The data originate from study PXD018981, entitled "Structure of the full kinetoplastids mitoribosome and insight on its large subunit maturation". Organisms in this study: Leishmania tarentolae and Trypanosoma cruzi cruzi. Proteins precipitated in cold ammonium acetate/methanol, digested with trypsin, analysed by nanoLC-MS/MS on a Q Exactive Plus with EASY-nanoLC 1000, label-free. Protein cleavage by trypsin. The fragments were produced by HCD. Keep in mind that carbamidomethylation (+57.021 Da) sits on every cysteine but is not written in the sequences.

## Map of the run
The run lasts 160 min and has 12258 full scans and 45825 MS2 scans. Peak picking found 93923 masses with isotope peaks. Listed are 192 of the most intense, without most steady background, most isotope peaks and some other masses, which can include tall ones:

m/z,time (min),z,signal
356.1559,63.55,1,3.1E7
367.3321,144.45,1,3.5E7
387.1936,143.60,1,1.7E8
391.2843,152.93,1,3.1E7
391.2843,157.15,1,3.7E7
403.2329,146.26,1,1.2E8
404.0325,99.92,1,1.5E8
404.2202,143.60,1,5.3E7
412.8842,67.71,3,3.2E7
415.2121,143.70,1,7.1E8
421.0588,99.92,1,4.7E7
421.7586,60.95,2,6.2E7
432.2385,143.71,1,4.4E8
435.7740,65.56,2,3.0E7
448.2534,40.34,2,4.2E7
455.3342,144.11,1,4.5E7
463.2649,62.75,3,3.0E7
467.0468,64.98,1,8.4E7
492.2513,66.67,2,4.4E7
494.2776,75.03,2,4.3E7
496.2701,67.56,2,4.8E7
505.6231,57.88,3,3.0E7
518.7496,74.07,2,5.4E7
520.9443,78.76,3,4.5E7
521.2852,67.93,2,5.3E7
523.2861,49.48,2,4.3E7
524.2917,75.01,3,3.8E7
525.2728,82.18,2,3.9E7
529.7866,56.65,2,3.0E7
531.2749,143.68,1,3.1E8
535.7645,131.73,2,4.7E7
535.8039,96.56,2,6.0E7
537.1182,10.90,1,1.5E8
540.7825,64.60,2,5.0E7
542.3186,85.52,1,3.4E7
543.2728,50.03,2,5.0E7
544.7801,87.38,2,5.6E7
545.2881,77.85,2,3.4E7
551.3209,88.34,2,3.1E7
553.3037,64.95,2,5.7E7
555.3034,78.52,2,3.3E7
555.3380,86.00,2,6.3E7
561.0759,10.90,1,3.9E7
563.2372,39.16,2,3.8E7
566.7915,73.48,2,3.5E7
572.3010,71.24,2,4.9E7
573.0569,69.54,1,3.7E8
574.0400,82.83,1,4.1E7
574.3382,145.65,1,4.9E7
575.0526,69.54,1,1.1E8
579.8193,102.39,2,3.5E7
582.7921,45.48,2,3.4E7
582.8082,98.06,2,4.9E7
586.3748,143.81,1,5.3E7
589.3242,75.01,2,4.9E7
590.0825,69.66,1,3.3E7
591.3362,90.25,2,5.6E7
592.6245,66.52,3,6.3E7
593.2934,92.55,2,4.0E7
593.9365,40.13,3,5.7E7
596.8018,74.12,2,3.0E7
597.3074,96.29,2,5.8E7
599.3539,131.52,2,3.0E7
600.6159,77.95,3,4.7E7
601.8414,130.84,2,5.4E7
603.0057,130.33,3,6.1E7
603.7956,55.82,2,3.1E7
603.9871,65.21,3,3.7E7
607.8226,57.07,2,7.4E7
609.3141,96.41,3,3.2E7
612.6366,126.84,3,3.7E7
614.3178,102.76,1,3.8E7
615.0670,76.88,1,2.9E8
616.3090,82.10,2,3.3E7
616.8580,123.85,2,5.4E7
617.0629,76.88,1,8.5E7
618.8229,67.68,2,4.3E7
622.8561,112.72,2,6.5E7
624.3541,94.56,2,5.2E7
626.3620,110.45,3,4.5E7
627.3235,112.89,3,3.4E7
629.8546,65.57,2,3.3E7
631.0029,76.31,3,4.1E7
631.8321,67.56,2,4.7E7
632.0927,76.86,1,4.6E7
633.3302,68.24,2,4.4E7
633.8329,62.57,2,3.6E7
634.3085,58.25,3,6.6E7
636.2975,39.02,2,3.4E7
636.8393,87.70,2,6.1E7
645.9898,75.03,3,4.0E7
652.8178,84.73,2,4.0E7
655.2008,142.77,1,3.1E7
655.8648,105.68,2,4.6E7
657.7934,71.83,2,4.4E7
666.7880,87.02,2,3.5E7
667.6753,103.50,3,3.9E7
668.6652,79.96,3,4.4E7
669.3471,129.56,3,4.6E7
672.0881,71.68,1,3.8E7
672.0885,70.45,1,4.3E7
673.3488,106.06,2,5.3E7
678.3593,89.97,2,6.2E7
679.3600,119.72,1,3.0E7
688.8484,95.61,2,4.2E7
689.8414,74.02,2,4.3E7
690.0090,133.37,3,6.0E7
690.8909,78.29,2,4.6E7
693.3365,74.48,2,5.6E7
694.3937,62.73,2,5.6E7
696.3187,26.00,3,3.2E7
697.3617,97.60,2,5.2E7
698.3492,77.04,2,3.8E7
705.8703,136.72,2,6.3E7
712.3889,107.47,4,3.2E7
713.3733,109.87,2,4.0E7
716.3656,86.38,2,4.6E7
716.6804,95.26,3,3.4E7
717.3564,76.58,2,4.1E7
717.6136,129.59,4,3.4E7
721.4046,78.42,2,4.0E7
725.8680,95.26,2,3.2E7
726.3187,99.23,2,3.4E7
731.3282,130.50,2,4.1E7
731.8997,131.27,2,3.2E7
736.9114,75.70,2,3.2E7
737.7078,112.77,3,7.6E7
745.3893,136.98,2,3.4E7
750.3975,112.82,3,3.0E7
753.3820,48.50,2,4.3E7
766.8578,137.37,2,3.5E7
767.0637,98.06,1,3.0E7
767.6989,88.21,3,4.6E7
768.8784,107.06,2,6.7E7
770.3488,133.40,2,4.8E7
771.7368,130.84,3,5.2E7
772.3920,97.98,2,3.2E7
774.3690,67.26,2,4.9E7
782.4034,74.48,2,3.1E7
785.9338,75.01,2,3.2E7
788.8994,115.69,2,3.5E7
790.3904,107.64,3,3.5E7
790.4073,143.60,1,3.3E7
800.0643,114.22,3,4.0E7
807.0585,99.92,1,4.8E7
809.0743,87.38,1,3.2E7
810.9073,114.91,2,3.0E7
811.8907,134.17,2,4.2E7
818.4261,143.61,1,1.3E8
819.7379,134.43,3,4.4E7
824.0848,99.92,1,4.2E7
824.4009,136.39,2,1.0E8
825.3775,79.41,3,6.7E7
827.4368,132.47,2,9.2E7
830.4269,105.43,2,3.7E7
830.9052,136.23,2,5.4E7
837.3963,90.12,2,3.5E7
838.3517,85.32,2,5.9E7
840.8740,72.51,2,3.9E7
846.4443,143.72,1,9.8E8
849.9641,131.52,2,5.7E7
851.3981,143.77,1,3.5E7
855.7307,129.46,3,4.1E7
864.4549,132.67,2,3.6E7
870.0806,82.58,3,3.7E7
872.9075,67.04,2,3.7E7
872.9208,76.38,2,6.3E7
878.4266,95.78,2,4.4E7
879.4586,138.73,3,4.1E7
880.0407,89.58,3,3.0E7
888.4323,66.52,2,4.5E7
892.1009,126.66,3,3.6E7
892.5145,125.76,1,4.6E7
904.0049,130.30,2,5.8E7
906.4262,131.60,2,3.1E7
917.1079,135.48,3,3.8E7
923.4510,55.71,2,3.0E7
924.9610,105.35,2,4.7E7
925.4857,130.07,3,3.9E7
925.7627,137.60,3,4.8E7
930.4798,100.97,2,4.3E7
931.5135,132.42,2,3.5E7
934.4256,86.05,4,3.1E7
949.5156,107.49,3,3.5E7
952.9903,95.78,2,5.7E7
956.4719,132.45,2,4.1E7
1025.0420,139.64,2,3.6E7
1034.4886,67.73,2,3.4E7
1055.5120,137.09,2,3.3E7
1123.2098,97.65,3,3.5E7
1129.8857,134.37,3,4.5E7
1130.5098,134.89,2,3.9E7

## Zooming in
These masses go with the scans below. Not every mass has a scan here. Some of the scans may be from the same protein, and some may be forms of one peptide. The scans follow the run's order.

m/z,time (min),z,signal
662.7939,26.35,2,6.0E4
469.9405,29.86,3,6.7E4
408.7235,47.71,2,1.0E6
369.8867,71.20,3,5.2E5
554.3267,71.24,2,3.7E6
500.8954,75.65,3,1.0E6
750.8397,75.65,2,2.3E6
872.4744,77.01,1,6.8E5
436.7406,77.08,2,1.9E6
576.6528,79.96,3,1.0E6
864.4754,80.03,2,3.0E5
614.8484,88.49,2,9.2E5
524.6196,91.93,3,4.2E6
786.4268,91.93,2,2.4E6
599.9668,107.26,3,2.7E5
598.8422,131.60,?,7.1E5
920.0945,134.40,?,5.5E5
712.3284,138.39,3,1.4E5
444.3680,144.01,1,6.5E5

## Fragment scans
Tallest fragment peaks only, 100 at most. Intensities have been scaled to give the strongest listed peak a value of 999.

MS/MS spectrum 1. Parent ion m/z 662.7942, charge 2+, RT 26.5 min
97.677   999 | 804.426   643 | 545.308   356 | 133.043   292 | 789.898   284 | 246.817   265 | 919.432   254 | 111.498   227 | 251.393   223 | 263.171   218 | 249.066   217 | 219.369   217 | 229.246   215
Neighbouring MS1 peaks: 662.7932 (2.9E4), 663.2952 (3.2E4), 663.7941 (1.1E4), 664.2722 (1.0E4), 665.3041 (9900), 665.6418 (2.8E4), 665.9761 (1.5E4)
Top candidate: SGTCDTASPTATR (very likely)
From: SET domain-containing protein (LtaPh_0914400, A0A640K9U0)
Labelled peaks: 545.308 (y5), 804.426 (y8), 919.432 (y9), 133.043 (imm(C(cam)))

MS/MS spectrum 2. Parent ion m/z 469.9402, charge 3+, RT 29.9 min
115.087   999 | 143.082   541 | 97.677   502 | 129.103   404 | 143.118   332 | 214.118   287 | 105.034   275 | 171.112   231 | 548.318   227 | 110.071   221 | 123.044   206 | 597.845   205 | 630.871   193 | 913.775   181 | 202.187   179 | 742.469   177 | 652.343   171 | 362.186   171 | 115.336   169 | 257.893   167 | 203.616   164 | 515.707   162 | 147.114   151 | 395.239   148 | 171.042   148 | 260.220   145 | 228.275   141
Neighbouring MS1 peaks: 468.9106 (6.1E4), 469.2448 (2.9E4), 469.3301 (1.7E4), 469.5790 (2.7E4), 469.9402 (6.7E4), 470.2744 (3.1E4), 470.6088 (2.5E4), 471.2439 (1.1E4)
Top candidate: AAAVADKVHRIEK (very likely)
From: SET domain-containing protein (LtaPh_0914400, A0A640K9U0)
Labelled peaks: 147.114 (y1), 548.318 (y9²⁺), 597.845 (y10²⁺), 143.082 (b2), 214.118 (b3), 129.103 (y1-H2O), 115.087 (a2), 110.071 (imm(H))

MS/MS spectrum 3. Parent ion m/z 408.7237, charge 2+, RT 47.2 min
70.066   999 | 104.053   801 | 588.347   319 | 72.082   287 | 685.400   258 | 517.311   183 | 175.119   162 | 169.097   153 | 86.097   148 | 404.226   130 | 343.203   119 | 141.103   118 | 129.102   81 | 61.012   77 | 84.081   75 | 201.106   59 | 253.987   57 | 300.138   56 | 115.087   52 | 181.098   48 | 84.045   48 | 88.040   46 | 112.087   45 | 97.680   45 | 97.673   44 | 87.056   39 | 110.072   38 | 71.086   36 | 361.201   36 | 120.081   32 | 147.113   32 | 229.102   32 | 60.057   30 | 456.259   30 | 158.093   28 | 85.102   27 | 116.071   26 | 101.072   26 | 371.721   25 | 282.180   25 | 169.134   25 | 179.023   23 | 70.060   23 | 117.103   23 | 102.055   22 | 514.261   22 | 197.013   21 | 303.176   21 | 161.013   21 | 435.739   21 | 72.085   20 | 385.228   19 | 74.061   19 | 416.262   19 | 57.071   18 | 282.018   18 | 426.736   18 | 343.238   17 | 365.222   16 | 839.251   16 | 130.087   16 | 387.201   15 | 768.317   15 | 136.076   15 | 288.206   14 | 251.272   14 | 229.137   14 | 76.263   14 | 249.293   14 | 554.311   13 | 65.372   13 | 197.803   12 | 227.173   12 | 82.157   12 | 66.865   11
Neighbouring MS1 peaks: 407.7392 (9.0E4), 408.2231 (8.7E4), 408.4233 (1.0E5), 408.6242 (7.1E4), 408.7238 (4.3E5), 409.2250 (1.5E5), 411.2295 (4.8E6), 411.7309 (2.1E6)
Top candidate: MPALTQR (near certain)
From: SET domain-containing protein (LtaPh_0914400, A0A640K9U0)
Labelled peaks: 175.119 (y1), 303.176 (y2), 404.226 (y3), 517.311 (y4), 588.347 (y5), 685.400 (y6), 343.203 (y6²⁺), 229.102 (b2), 300.138 (b3), 158.093 (y1-NH3), 387.201 (y3-NH3), 201.106 (a2), 141.103 (PA-CO internal), 169.097 (PA internal), 282.180 (PAL internal), 70.066 (imm(P)), 74.061 (imm(T)), 84.045 (imm(Q-NH3)), 86.097 (imm(L/I)), 101.072 (imm(Q)), 104.053 (imm(M)), 112.087 (imm(R-NH3))

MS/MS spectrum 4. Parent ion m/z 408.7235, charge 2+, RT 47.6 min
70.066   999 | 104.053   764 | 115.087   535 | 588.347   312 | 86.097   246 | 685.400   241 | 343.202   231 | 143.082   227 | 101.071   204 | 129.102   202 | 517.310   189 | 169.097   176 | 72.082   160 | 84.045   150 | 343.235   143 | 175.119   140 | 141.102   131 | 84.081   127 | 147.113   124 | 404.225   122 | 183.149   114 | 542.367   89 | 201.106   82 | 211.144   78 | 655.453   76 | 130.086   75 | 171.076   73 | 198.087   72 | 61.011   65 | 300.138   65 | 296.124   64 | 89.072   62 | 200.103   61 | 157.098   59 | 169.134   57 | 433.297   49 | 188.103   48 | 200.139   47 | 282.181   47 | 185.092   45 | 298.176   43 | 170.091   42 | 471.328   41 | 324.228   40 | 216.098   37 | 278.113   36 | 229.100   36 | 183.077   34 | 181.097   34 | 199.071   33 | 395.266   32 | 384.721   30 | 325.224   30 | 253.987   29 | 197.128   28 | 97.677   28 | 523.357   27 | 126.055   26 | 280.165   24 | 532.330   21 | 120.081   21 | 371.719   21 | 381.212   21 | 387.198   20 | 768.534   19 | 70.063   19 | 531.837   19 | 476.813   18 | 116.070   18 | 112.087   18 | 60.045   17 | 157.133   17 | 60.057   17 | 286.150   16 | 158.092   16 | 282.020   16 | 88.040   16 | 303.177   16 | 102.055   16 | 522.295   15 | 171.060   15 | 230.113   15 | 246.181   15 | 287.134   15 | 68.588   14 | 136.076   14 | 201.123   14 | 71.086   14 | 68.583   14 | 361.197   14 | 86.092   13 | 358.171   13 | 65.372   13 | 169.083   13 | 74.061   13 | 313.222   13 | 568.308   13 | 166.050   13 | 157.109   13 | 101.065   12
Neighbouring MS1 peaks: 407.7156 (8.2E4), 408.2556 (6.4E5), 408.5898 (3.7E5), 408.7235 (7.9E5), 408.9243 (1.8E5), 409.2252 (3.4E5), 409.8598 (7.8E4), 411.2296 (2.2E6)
The same precursor as scan 3 and at about the same time. The peaks in common include scan 3's b3, y1, y2, y3, y4, y5, y6 and y6²⁺.
Top candidate: MPALTQR (near certain)
From: SET domain-containing protein (LtaPh_0914400, A0A640K9U0)
Labelled peaks: 175.119 (y1), 303.177 (y2), 404.225 (y3), 517.310 (y4), 588.347 (y5), 685.400 (y6), 343.202 (y6²⁺), 229.100 (b2), 300.138 (b3), 157.109 (y1-H2O), 158.092 (y1-NH3), 286.150 (y2-NH3), 387.198 (y3-NH3), 201.106 (a2), 141.102 (PA-CO internal), 169.097 (PA internal), 230.113 (TQ internal), 282.181 (PAL internal), 70.066 (imm(P)), 74.061 (imm(T)), 84.045 (imm(Q-NH3)), 86.097 (imm(L/I)), 101.071 (imm(Q)), 104.053 (imm(M)), 112.087 (imm(R-NH3))
Apparently also in the isolation window: AAQSPLLAKPVK/3 at m/z 408.26, with 143.082 (b2), 147.113 (y1), 246.181 (y2), 343.235 (y3), 358.171 (b4), 471.328 (y4), 542.367 (y5), 568.308 (b6), 655.453 (y6), 768.534 (y7)

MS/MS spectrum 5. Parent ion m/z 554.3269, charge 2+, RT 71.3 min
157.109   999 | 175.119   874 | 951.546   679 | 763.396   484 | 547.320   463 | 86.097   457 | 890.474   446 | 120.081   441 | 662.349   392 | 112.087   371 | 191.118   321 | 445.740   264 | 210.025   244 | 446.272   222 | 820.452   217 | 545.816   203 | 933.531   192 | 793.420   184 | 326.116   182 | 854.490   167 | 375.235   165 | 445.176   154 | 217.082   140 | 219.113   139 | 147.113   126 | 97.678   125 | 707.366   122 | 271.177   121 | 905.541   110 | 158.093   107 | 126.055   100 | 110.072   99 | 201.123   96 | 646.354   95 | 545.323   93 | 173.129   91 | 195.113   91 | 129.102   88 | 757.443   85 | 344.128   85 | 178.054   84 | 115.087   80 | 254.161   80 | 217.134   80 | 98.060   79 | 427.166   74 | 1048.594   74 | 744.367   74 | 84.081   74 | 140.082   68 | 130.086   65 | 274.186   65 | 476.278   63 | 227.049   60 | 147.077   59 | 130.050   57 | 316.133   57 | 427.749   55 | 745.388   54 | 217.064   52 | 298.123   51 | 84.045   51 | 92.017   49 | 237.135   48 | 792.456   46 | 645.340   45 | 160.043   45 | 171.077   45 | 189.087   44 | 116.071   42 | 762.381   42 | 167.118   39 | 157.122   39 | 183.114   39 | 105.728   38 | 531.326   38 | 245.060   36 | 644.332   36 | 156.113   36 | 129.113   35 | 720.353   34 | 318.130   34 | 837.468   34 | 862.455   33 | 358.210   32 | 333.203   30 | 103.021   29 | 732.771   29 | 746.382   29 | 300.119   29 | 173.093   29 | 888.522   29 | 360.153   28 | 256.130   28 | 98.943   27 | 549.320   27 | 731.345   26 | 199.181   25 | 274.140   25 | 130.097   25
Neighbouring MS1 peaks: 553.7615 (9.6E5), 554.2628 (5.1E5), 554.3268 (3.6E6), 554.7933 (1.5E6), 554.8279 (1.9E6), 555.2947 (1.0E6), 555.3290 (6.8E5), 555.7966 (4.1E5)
Top candidate: RPPPMGALLR (near certain)
From: SET domain-containing protein (LtaPh_0914400, A0A640K9U0)
Labelled peaks: 175.119 (y1), 757.443 (y7), 854.490 (y8), 427.749 (y8²⁺), 951.546 (y9), 476.278 (y9²⁺), 254.161 (b2), 707.366 (b7), 820.452 (b8), 933.531 (b9), 157.109 (y1-H2O), 158.093 (y1-NH3), 271.177 (y2-NH3), 837.468 (y8-NH3), 237.135 (b2-NH3), 333.203 (b3-H2O), 129.113 (a1), 792.456 (a8), 905.541 (a9), 545.323 (p-H2O²⁺), 545.816 (p-NH3²⁺), 86.097 (imm(L/I)), 112.087 (imm(R-NH3))

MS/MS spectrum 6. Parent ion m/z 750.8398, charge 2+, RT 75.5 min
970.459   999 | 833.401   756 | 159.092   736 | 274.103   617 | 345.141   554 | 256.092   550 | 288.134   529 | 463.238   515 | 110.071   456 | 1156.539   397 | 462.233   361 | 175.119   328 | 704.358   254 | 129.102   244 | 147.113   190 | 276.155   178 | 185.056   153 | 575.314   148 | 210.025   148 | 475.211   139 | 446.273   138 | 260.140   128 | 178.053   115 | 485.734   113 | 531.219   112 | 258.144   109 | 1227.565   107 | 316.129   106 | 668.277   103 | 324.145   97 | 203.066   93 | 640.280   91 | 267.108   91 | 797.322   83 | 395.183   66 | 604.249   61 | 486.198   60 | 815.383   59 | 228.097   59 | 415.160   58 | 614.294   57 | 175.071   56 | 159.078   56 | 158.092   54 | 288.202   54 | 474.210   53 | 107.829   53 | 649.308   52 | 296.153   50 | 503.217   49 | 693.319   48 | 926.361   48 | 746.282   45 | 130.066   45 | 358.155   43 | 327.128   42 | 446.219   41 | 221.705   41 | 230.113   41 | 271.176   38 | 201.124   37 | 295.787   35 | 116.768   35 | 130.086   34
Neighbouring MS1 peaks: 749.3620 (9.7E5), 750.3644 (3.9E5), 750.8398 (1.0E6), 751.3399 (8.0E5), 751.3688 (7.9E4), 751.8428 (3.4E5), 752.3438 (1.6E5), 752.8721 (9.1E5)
Top candidate: DSAAWHEEESALR (near certain)
From: SET domain-containing protein (LtaPh_0914400, A0A640K9U0)
Labelled peaks: 175.119 (y1), 288.202 (y2), 446.273 (y4), 575.314 (y5), 704.358 (y6), 833.401 (y7), 970.459 (y8), 485.734 (y8²⁺), 1156.539 (y9), 1227.565 (y10), 614.294 (y10²⁺), 203.066 (b2), 274.103 (b3), 345.141 (b4), 531.219 (b5), 668.277 (b6), 797.322 (b7), 926.361 (b8), 158.092 (y1-NH3), 271.176 (y2-NH3), 815.383 (y7-H2O), 185.056 (b2-H2O), 256.092 (b3-H2O), 327.128 (b4-H2O), 175.071 (a2), 640.280 (a6), 159.078 (SA internal), 230.113 (SAA internal), 267.108 (HE internal), 296.153 (WH-CO internal), 324.145 (WH internal), 395.183 (AWH internal), 110.071 (imm(H)), 159.092 (imm(W))

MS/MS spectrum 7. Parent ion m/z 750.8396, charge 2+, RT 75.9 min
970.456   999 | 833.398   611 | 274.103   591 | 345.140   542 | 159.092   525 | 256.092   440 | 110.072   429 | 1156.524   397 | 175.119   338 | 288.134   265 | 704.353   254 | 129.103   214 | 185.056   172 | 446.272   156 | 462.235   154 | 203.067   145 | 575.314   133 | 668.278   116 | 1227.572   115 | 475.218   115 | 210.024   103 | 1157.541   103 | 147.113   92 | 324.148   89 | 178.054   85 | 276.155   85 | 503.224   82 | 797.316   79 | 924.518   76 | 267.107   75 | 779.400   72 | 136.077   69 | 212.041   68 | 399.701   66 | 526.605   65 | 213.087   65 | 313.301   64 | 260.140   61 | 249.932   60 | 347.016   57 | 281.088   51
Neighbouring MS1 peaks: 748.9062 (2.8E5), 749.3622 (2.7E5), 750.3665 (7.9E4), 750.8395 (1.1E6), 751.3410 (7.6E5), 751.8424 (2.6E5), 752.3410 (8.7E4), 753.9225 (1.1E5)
The same precursor as scan 6 and at about the same time. Shared peaks include that scan's b7, y1, y4, y5, y6, y7, y8 and y10.
Top candidate: DSAAWHEEESALR (near certain)
From: SET domain-containing protein (LtaPh_0914400, A0A640K9U0)
Labelled peaks: 175.119 (y1), 446.272 (y4), 575.314 (y5), 704.353 (y6), 833.398 (y7), 970.456 (y8), 1227.572 (y10), 203.067 (b2), 274.103 (b3), 345.140 (b4), 668.278 (b6), 797.316 (b7), 185.056 (b2-H2O), 256.092 (b3-H2O), 267.107 (HE internal), 324.148 (WH internal), 110.072 (imm(H)), 159.092 (imm(W))

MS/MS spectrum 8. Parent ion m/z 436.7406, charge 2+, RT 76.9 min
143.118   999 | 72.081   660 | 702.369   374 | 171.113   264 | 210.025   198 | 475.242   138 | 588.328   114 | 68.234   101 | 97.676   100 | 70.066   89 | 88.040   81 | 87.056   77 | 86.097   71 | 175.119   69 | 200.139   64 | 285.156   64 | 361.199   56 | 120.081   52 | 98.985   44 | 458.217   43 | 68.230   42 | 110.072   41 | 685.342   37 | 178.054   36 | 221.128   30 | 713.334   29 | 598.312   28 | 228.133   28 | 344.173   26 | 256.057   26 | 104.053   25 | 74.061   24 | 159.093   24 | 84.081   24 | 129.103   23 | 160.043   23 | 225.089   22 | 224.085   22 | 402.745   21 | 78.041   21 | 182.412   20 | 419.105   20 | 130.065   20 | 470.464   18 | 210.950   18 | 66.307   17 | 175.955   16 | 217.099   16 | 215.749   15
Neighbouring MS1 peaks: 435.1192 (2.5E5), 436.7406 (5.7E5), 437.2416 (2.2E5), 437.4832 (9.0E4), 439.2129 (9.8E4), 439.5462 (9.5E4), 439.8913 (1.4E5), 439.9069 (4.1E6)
Top candidate: AVNLNWR (near certain)
From: SET domain-containing protein (LtaPh_0914400, A0A640K9U0)
Labelled peaks: 175.119 (y1), 361.199 (y2), 475.242 (y3), 588.328 (y4), 702.369 (y5), 171.113 (b2), 285.156 (b3), 344.173 (y2-NH3), 458.217 (y3-NH3), 685.342 (y5-NH3), 143.118 (a2), 200.139 (NL-CO internal), 228.133 (NL internal), 72.081 (imm(V)), 86.097 (imm(L/I)), 87.056 (imm(N)), 159.093 (imm(W))

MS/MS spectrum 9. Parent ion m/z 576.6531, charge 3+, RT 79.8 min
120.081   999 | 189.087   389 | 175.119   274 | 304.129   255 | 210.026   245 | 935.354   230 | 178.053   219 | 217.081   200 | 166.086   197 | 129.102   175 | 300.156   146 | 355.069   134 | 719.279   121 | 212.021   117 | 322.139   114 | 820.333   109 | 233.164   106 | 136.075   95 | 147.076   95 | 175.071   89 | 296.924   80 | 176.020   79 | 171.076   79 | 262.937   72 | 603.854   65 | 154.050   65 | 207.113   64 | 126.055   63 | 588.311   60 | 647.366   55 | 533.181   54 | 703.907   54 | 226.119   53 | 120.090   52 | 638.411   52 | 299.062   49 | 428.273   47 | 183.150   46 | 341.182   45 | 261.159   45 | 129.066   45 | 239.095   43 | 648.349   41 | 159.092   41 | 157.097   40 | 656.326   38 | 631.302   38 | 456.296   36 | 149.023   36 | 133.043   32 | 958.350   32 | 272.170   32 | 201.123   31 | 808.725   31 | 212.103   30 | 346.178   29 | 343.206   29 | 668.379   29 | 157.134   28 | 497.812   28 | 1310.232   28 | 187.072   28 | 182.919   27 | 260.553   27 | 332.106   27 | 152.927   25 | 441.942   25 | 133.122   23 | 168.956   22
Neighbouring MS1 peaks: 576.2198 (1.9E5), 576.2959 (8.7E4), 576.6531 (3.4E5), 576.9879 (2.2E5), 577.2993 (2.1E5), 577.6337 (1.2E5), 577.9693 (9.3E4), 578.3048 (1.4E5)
Top candidate: SSFLSPDKVEPLPRR (near certain)
From: SET domain-containing protein (LtaPh_0914400, A0A640K9U0)
Labelled peaks: 175.119 (y1), 428.273 (y3), 638.411 (y5), 497.812 (y8²⁺), 603.854 (y10²⁺), 647.366 (y11²⁺), 703.907 (y12²⁺), 175.071 (b2), 322.139 (b3), 304.129 (b3-H2O), 147.076 (a2), 341.182 (PDK internal), 120.081 (imm(F))

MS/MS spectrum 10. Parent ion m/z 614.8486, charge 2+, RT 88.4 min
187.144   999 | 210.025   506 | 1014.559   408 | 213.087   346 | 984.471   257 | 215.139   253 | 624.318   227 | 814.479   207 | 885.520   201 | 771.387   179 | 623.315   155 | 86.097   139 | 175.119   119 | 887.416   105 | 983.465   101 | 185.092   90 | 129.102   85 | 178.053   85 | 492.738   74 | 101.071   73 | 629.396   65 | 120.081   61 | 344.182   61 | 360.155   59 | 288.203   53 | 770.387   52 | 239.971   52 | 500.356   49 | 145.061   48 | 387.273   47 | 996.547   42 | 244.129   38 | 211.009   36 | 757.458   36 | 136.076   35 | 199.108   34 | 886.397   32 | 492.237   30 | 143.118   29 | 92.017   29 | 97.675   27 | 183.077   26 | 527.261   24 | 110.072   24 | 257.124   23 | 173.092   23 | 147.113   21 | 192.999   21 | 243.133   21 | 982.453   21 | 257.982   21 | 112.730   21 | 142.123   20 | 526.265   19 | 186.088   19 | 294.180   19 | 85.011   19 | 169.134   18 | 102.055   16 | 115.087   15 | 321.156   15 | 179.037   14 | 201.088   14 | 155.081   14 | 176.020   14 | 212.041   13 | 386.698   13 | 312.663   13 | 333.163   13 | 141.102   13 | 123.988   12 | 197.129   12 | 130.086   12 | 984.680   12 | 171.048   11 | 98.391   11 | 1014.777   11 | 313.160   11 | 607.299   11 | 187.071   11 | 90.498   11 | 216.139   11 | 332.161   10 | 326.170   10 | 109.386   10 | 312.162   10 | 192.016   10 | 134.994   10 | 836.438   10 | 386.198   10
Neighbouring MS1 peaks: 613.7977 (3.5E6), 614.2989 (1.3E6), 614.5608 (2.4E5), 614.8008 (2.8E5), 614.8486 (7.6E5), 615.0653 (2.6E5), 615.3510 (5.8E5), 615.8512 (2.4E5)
Top candidate: TIEAGQELVLR (near certain)
From: SET domain-containing protein (LtaPh_0914400, A0A640K9U0)
Labelled peaks: 175.119 (y1), 288.203 (y2), 387.273 (y3), 500.356 (y4), 629.396 (y5), 757.458 (y6), 814.479 (y7), 885.520 (y8), 1014.559 (y9), 215.139 (b2), 344.182 (b3), 996.547 (y9-H2O), 197.129 (b2-H2O), 326.170 (b3-H2O), 187.144 (a2), 173.092 (EA-CO internal), 183.077 (EA-H2O internal), 186.088 (GQ internal), 201.088 (EA internal), 243.133 (IE internal), 257.124 (AGQ internal), 86.097 (imm(L/I)), 101.071 (imm(Q)), 102.055 (imm(E))
Apparently also in the isolation window: SGVPDFPSTYR/2 at m/z 613.30, with 145.061 (b2), 244.129 (b3), 526.265 (y4), 623.315 (y5), 770.387 (y6)

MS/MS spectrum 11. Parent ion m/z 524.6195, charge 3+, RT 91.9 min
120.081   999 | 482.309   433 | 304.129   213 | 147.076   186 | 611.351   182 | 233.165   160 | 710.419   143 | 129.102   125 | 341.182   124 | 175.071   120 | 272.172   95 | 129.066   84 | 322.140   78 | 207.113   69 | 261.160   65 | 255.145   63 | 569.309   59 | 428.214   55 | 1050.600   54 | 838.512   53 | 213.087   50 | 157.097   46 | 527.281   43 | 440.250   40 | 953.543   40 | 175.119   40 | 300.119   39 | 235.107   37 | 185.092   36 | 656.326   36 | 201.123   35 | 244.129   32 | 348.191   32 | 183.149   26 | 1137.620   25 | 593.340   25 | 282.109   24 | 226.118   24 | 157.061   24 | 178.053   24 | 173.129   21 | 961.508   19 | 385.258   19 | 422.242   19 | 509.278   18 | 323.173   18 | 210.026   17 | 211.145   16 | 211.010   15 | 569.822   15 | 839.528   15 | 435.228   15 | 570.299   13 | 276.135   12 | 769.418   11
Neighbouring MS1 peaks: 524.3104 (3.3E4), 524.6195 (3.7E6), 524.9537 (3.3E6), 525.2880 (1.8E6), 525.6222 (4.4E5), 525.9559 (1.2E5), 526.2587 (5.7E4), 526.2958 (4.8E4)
Against scan 9, the neutral mass is about 156.10 Da lighter. Recurring here: scan 9's b2, b3 and y1. Shifted by that mass: scan 9's y3 to 272.172 (y2 here), y5 to 482.309 (y4 here).
Top candidate: SSFLSPDKVEPLPR (near certain)
From: SET domain-containing protein (LtaPh_0914400, A0A640K9U0)
Labelled peaks: 175.119 (y1), 272.172 (y2), 385.258 (y3), 482.309 (y4), 611.351 (y5), 710.419 (y6), 838.512 (y7), 953.543 (y8), 1050.600 (y9), 1137.620 (y10), 175.071 (b2), 322.140 (b3), 435.228 (b4), 961.508 (b9), 255.145 (y2-NH3), 593.340 (y5-H2O), 157.061 (b2-H2O), 304.129 (b3-H2O), 147.076 (a2), 157.097 (SP-CO internal), 173.129 (LS-CO internal), 183.149 (PL-CO internal), 185.092 (SP internal), 201.123 (LS internal), 207.113 (SF-CO internal), 211.145 (PL internal), 213.087 (PD internal), 233.165 (FL-CO internal), 235.107 (SF internal), 244.129 (DK internal), 261.160 (FL internal), 282.109 (SPD-H2O internal), 300.119 (SPD internal), 341.182 (PDK internal), 348.191 (SFL internal), 428.214 (SPDK internal), 440.250 (PDKV internal), 120.081 (imm(F))

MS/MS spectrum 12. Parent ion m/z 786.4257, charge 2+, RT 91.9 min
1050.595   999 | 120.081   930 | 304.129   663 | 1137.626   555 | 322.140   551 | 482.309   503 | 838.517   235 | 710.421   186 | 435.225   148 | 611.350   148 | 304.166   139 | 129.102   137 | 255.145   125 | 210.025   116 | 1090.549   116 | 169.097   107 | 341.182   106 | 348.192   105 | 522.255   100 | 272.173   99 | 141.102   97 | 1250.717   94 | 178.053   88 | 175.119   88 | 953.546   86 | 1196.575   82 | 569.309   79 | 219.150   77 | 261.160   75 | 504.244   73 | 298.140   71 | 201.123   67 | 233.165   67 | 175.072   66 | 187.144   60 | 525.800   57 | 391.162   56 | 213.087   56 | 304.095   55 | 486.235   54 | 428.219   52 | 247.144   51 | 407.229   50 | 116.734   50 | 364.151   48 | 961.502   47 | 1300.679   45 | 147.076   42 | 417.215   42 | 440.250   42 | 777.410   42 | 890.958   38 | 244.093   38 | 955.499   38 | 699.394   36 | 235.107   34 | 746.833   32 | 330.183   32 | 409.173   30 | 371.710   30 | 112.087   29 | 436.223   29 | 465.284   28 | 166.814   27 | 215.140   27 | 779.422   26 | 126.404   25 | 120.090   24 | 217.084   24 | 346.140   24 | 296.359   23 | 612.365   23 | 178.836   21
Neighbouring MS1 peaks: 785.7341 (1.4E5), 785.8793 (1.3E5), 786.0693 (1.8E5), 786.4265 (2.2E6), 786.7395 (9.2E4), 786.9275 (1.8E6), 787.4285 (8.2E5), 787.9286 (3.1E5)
The same neutral mass as scan 11, at another charge and at about the same time. Shared peaks include scan 11's y2, y4, y5, y6, y7, y8, y9 and y10.
Top candidate: SSFLSPDKVEPLPR (near certain)
From: SET domain-containing protein (LtaPh_0914400, A0A640K9U0)
Labelled peaks: 175.119 (y1), 272.173 (y2), 482.309 (y4), 611.350 (y5), 710.421 (y6), 838.517 (y7), 953.546 (y8), 1050.595 (y9), 525.800 (y9²⁺), 1137.626 (y10), 1250.717 (y11), 699.394 (y12²⁺), 175.072 (b2), 322.140 (b3), 435.225 (b4), 522.255 (b5), 961.502 (b9), 1090.549 (b10), 1300.679 (b12), 255.145 (y2-NH3), 465.284 (y4-NH3), 304.129 (b3-H2O), 417.215 (b4-H2O), 504.244 (b5-H2O), 147.076 (a2), 407.229 (a4), 201.123 (LS internal), 213.087 (PD internal), 233.165 (FL-CO internal), 235.107 (SF internal), 261.160 (FL internal), 330.183 (SFL-H2O internal), 341.182 (PDK internal), 348.192 (SFL internal), 440.250 (PDKV internal), 112.087 (imm(R-NH3)), 120.081 (imm(F))

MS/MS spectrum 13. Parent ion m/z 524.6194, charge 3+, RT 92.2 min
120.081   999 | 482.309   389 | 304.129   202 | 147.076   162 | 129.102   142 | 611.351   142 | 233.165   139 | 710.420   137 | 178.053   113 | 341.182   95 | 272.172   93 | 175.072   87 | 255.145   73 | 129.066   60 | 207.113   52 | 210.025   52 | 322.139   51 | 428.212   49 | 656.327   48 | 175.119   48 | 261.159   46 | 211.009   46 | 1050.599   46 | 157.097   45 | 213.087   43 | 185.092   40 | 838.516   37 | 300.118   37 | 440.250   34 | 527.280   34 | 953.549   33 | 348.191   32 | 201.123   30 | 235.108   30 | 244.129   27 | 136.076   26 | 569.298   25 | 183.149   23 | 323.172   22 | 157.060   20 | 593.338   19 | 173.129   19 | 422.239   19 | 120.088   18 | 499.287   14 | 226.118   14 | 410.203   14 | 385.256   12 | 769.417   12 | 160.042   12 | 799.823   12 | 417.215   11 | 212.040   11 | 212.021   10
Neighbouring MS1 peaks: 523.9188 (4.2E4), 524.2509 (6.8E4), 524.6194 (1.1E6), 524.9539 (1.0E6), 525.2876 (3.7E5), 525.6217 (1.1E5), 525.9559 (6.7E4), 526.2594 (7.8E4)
Same precursor as scan 11 and at about the same time. Shared peaks include that scan's y2, y3, y4, y5, y6, y7, y8 and y9.
Top candidate: SSFLSPDKVEPLPR (near certain)
From: SET domain-containing protein (LtaPh_0914400, A0A640K9U0)
Labelled peaks: 175.119 (y1), 272.172 (y2), 385.256 (y3), 482.309 (y4), 611.351 (y5), 710.420 (y6), 838.516 (y7), 953.549 (y8), 1050.599 (y9), 175.072 (b2), 322.139 (b3), 255.145 (y2-NH3), 593.338 (y5-H2O), 157.060 (b2-H2O), 304.129 (b3-H2O), 417.215 (b4-H2O), 147.076 (a2), 157.097 (SP-CO internal), 173.129 (LS-CO internal), 185.092 (SP internal), 201.123 (LS internal), 207.113 (SF-CO internal), 213.087 (PD internal), 233.165 (FL-CO internal), 235.108 (SF internal), 244.129 (DK internal), 261.159 (FL internal), 300.118 (SPD internal), 341.182 (PDK internal), 348.191 (SFL internal), 428.212 (SPDK internal), 440.250 (PDKV internal), 569.298 (PDKVE internal), 120.081 (imm(F))

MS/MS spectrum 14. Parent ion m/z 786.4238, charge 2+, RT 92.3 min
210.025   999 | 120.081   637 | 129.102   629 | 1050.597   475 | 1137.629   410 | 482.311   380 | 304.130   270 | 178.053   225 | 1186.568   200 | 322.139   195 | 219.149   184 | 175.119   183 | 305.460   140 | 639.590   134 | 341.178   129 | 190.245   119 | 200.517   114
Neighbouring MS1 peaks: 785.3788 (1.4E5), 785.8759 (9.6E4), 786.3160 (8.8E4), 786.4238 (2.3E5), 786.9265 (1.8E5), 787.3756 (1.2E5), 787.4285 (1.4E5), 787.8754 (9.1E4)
The same neutral mass as scan 13, in a different charge state and at about the same time. Shared peaks include scan 13's b3, y1, y4 and y9.
Top candidate: SSFLSPDKVEPLPR (very likely)
From: SET domain-containing protein (LtaPh_0914400, A0A640K9U0)
Labelled peaks: 175.119 (y1), 482.311 (y4), 1050.597 (y9), 1137.629 (y10), 322.139 (b3), 304.130 (b3-H2O), 120.081 (imm(F))

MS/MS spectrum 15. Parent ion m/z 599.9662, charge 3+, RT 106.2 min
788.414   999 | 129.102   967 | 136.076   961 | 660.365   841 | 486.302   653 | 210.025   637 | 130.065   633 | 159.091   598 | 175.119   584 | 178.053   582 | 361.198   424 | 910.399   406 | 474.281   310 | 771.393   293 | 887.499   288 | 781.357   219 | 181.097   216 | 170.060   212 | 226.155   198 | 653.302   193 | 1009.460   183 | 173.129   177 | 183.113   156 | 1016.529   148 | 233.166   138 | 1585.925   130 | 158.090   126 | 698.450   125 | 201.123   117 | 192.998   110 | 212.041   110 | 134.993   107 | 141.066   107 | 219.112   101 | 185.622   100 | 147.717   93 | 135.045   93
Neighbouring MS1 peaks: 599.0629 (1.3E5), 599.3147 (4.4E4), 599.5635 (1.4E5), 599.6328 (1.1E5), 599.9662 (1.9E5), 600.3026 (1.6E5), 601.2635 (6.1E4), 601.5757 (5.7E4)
Top candidate: HRETEQEVQWLWR as its M+1 isotope (near certain)
From: SET domain-containing protein (LtaPh_0914400, A0A640K9U0)
Labelled peaks: 175.119 (y1), 361.198 (y2), 474.281 (y3), 660.365 (y4), 788.414 (y5), 1016.529 (y7), 653.302 (b5), 781.357 (b6), 910.399 (b7), 1009.460 (b8), 158.090 (y1-NH3), 771.393 (y5-NH3), 159.091 (imm(W))

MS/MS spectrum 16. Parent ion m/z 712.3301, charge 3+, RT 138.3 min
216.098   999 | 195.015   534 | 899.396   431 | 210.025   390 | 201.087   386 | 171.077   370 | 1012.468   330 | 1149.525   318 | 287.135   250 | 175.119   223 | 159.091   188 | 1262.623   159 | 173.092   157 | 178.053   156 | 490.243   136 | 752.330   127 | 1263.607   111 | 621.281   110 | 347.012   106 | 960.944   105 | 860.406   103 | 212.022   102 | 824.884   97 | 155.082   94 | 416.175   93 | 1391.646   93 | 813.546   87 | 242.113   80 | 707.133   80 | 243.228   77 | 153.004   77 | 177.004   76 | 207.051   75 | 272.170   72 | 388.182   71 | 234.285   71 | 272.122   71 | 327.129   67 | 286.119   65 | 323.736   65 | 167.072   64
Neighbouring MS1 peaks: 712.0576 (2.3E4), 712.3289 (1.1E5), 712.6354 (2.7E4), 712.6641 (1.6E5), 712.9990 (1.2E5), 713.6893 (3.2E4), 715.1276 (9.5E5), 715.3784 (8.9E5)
Top candidate: SGAAEAEEGALHLFMMWER (near certain)
From: SET domain-containing protein (LtaPh_0914400, A0A640K9U0)
Labelled peaks: 175.119 (y1), 490.243 (y3), 621.281 (y4), 752.330 (y5), 899.396 (y6), 1012.468 (y7), 1149.525 (y8), 1262.623 (y9), 824.884 (y13²⁺), 860.406 (y14²⁺), 216.098 (b3), 287.135 (b4), 416.175 (b5), 388.182 (a5), 173.092 (AE-CO internal), 201.087 (AE internal), 272.122 (AAE internal), 159.091 (imm(W))

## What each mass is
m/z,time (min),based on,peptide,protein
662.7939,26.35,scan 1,SGTCDTASPTATR,SET domain-containing protein (A0A640K9U0)
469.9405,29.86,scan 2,AAAVADKVHRIEK,SET domain-containing protein (A0A640K9U0)
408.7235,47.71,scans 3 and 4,MPALTQR,SET domain-containing protein (A0A640K9U0)
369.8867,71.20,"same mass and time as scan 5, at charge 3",RPPPMGALLR,SET domain-containing protein (A0A640K9U0)
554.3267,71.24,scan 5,RPPPMGALLR,SET domain-containing protein (A0A640K9U0)
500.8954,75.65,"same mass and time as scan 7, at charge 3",DSAAWHEEESALR,SET domain-containing protein (A0A640K9U0)
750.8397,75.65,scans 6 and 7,DSAAWHEEESALR,SET domain-containing protein (A0A640K9U0)
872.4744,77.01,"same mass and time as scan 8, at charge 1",AVNLNWR,SET domain-containing protein (A0A640K9U0)
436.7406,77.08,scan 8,AVNLNWR,SET domain-containing protein (A0A640K9U0)
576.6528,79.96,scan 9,SSFLSPDKVEPLPRR,SET domain-containing protein (A0A640K9U0)
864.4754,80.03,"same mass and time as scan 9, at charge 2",SSFLSPDKVEPLPRR,SET domain-containing protein (A0A640K9U0)
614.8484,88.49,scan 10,TIEAGQELVLR,SET domain-containing protein (A0A640K9U0)
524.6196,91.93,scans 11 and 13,SSFLSPDKVEPLPR,SET domain-containing protein (A0A640K9U0)
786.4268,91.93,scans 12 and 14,SSFLSPDKVEPLPR,SET domain-containing protein (A0A640K9U0)
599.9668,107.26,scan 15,HRETEQEVQWLWR as its M+1 isotope,SET domain-containing protein (A0A640K9U0)
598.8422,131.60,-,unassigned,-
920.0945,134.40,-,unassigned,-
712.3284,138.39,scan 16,SGAAEAEEGALHLFMMWER,SET domain-containing protein (A0A640K9U0)
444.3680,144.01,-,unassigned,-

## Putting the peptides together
- Scans 1, 2, 3, 4, 5, 6, 7, 8, 9, 10, 11, 12, 13, 14, 15 and 16: 11 peptides of SET domain-containing protein (LtaPh_0914400, A0A640K9U0). These scans cover residues 166-190, 250-256, 265-283, 314-326, 336-342, 385-395, 428-440 and 474-499 of its 574 residues.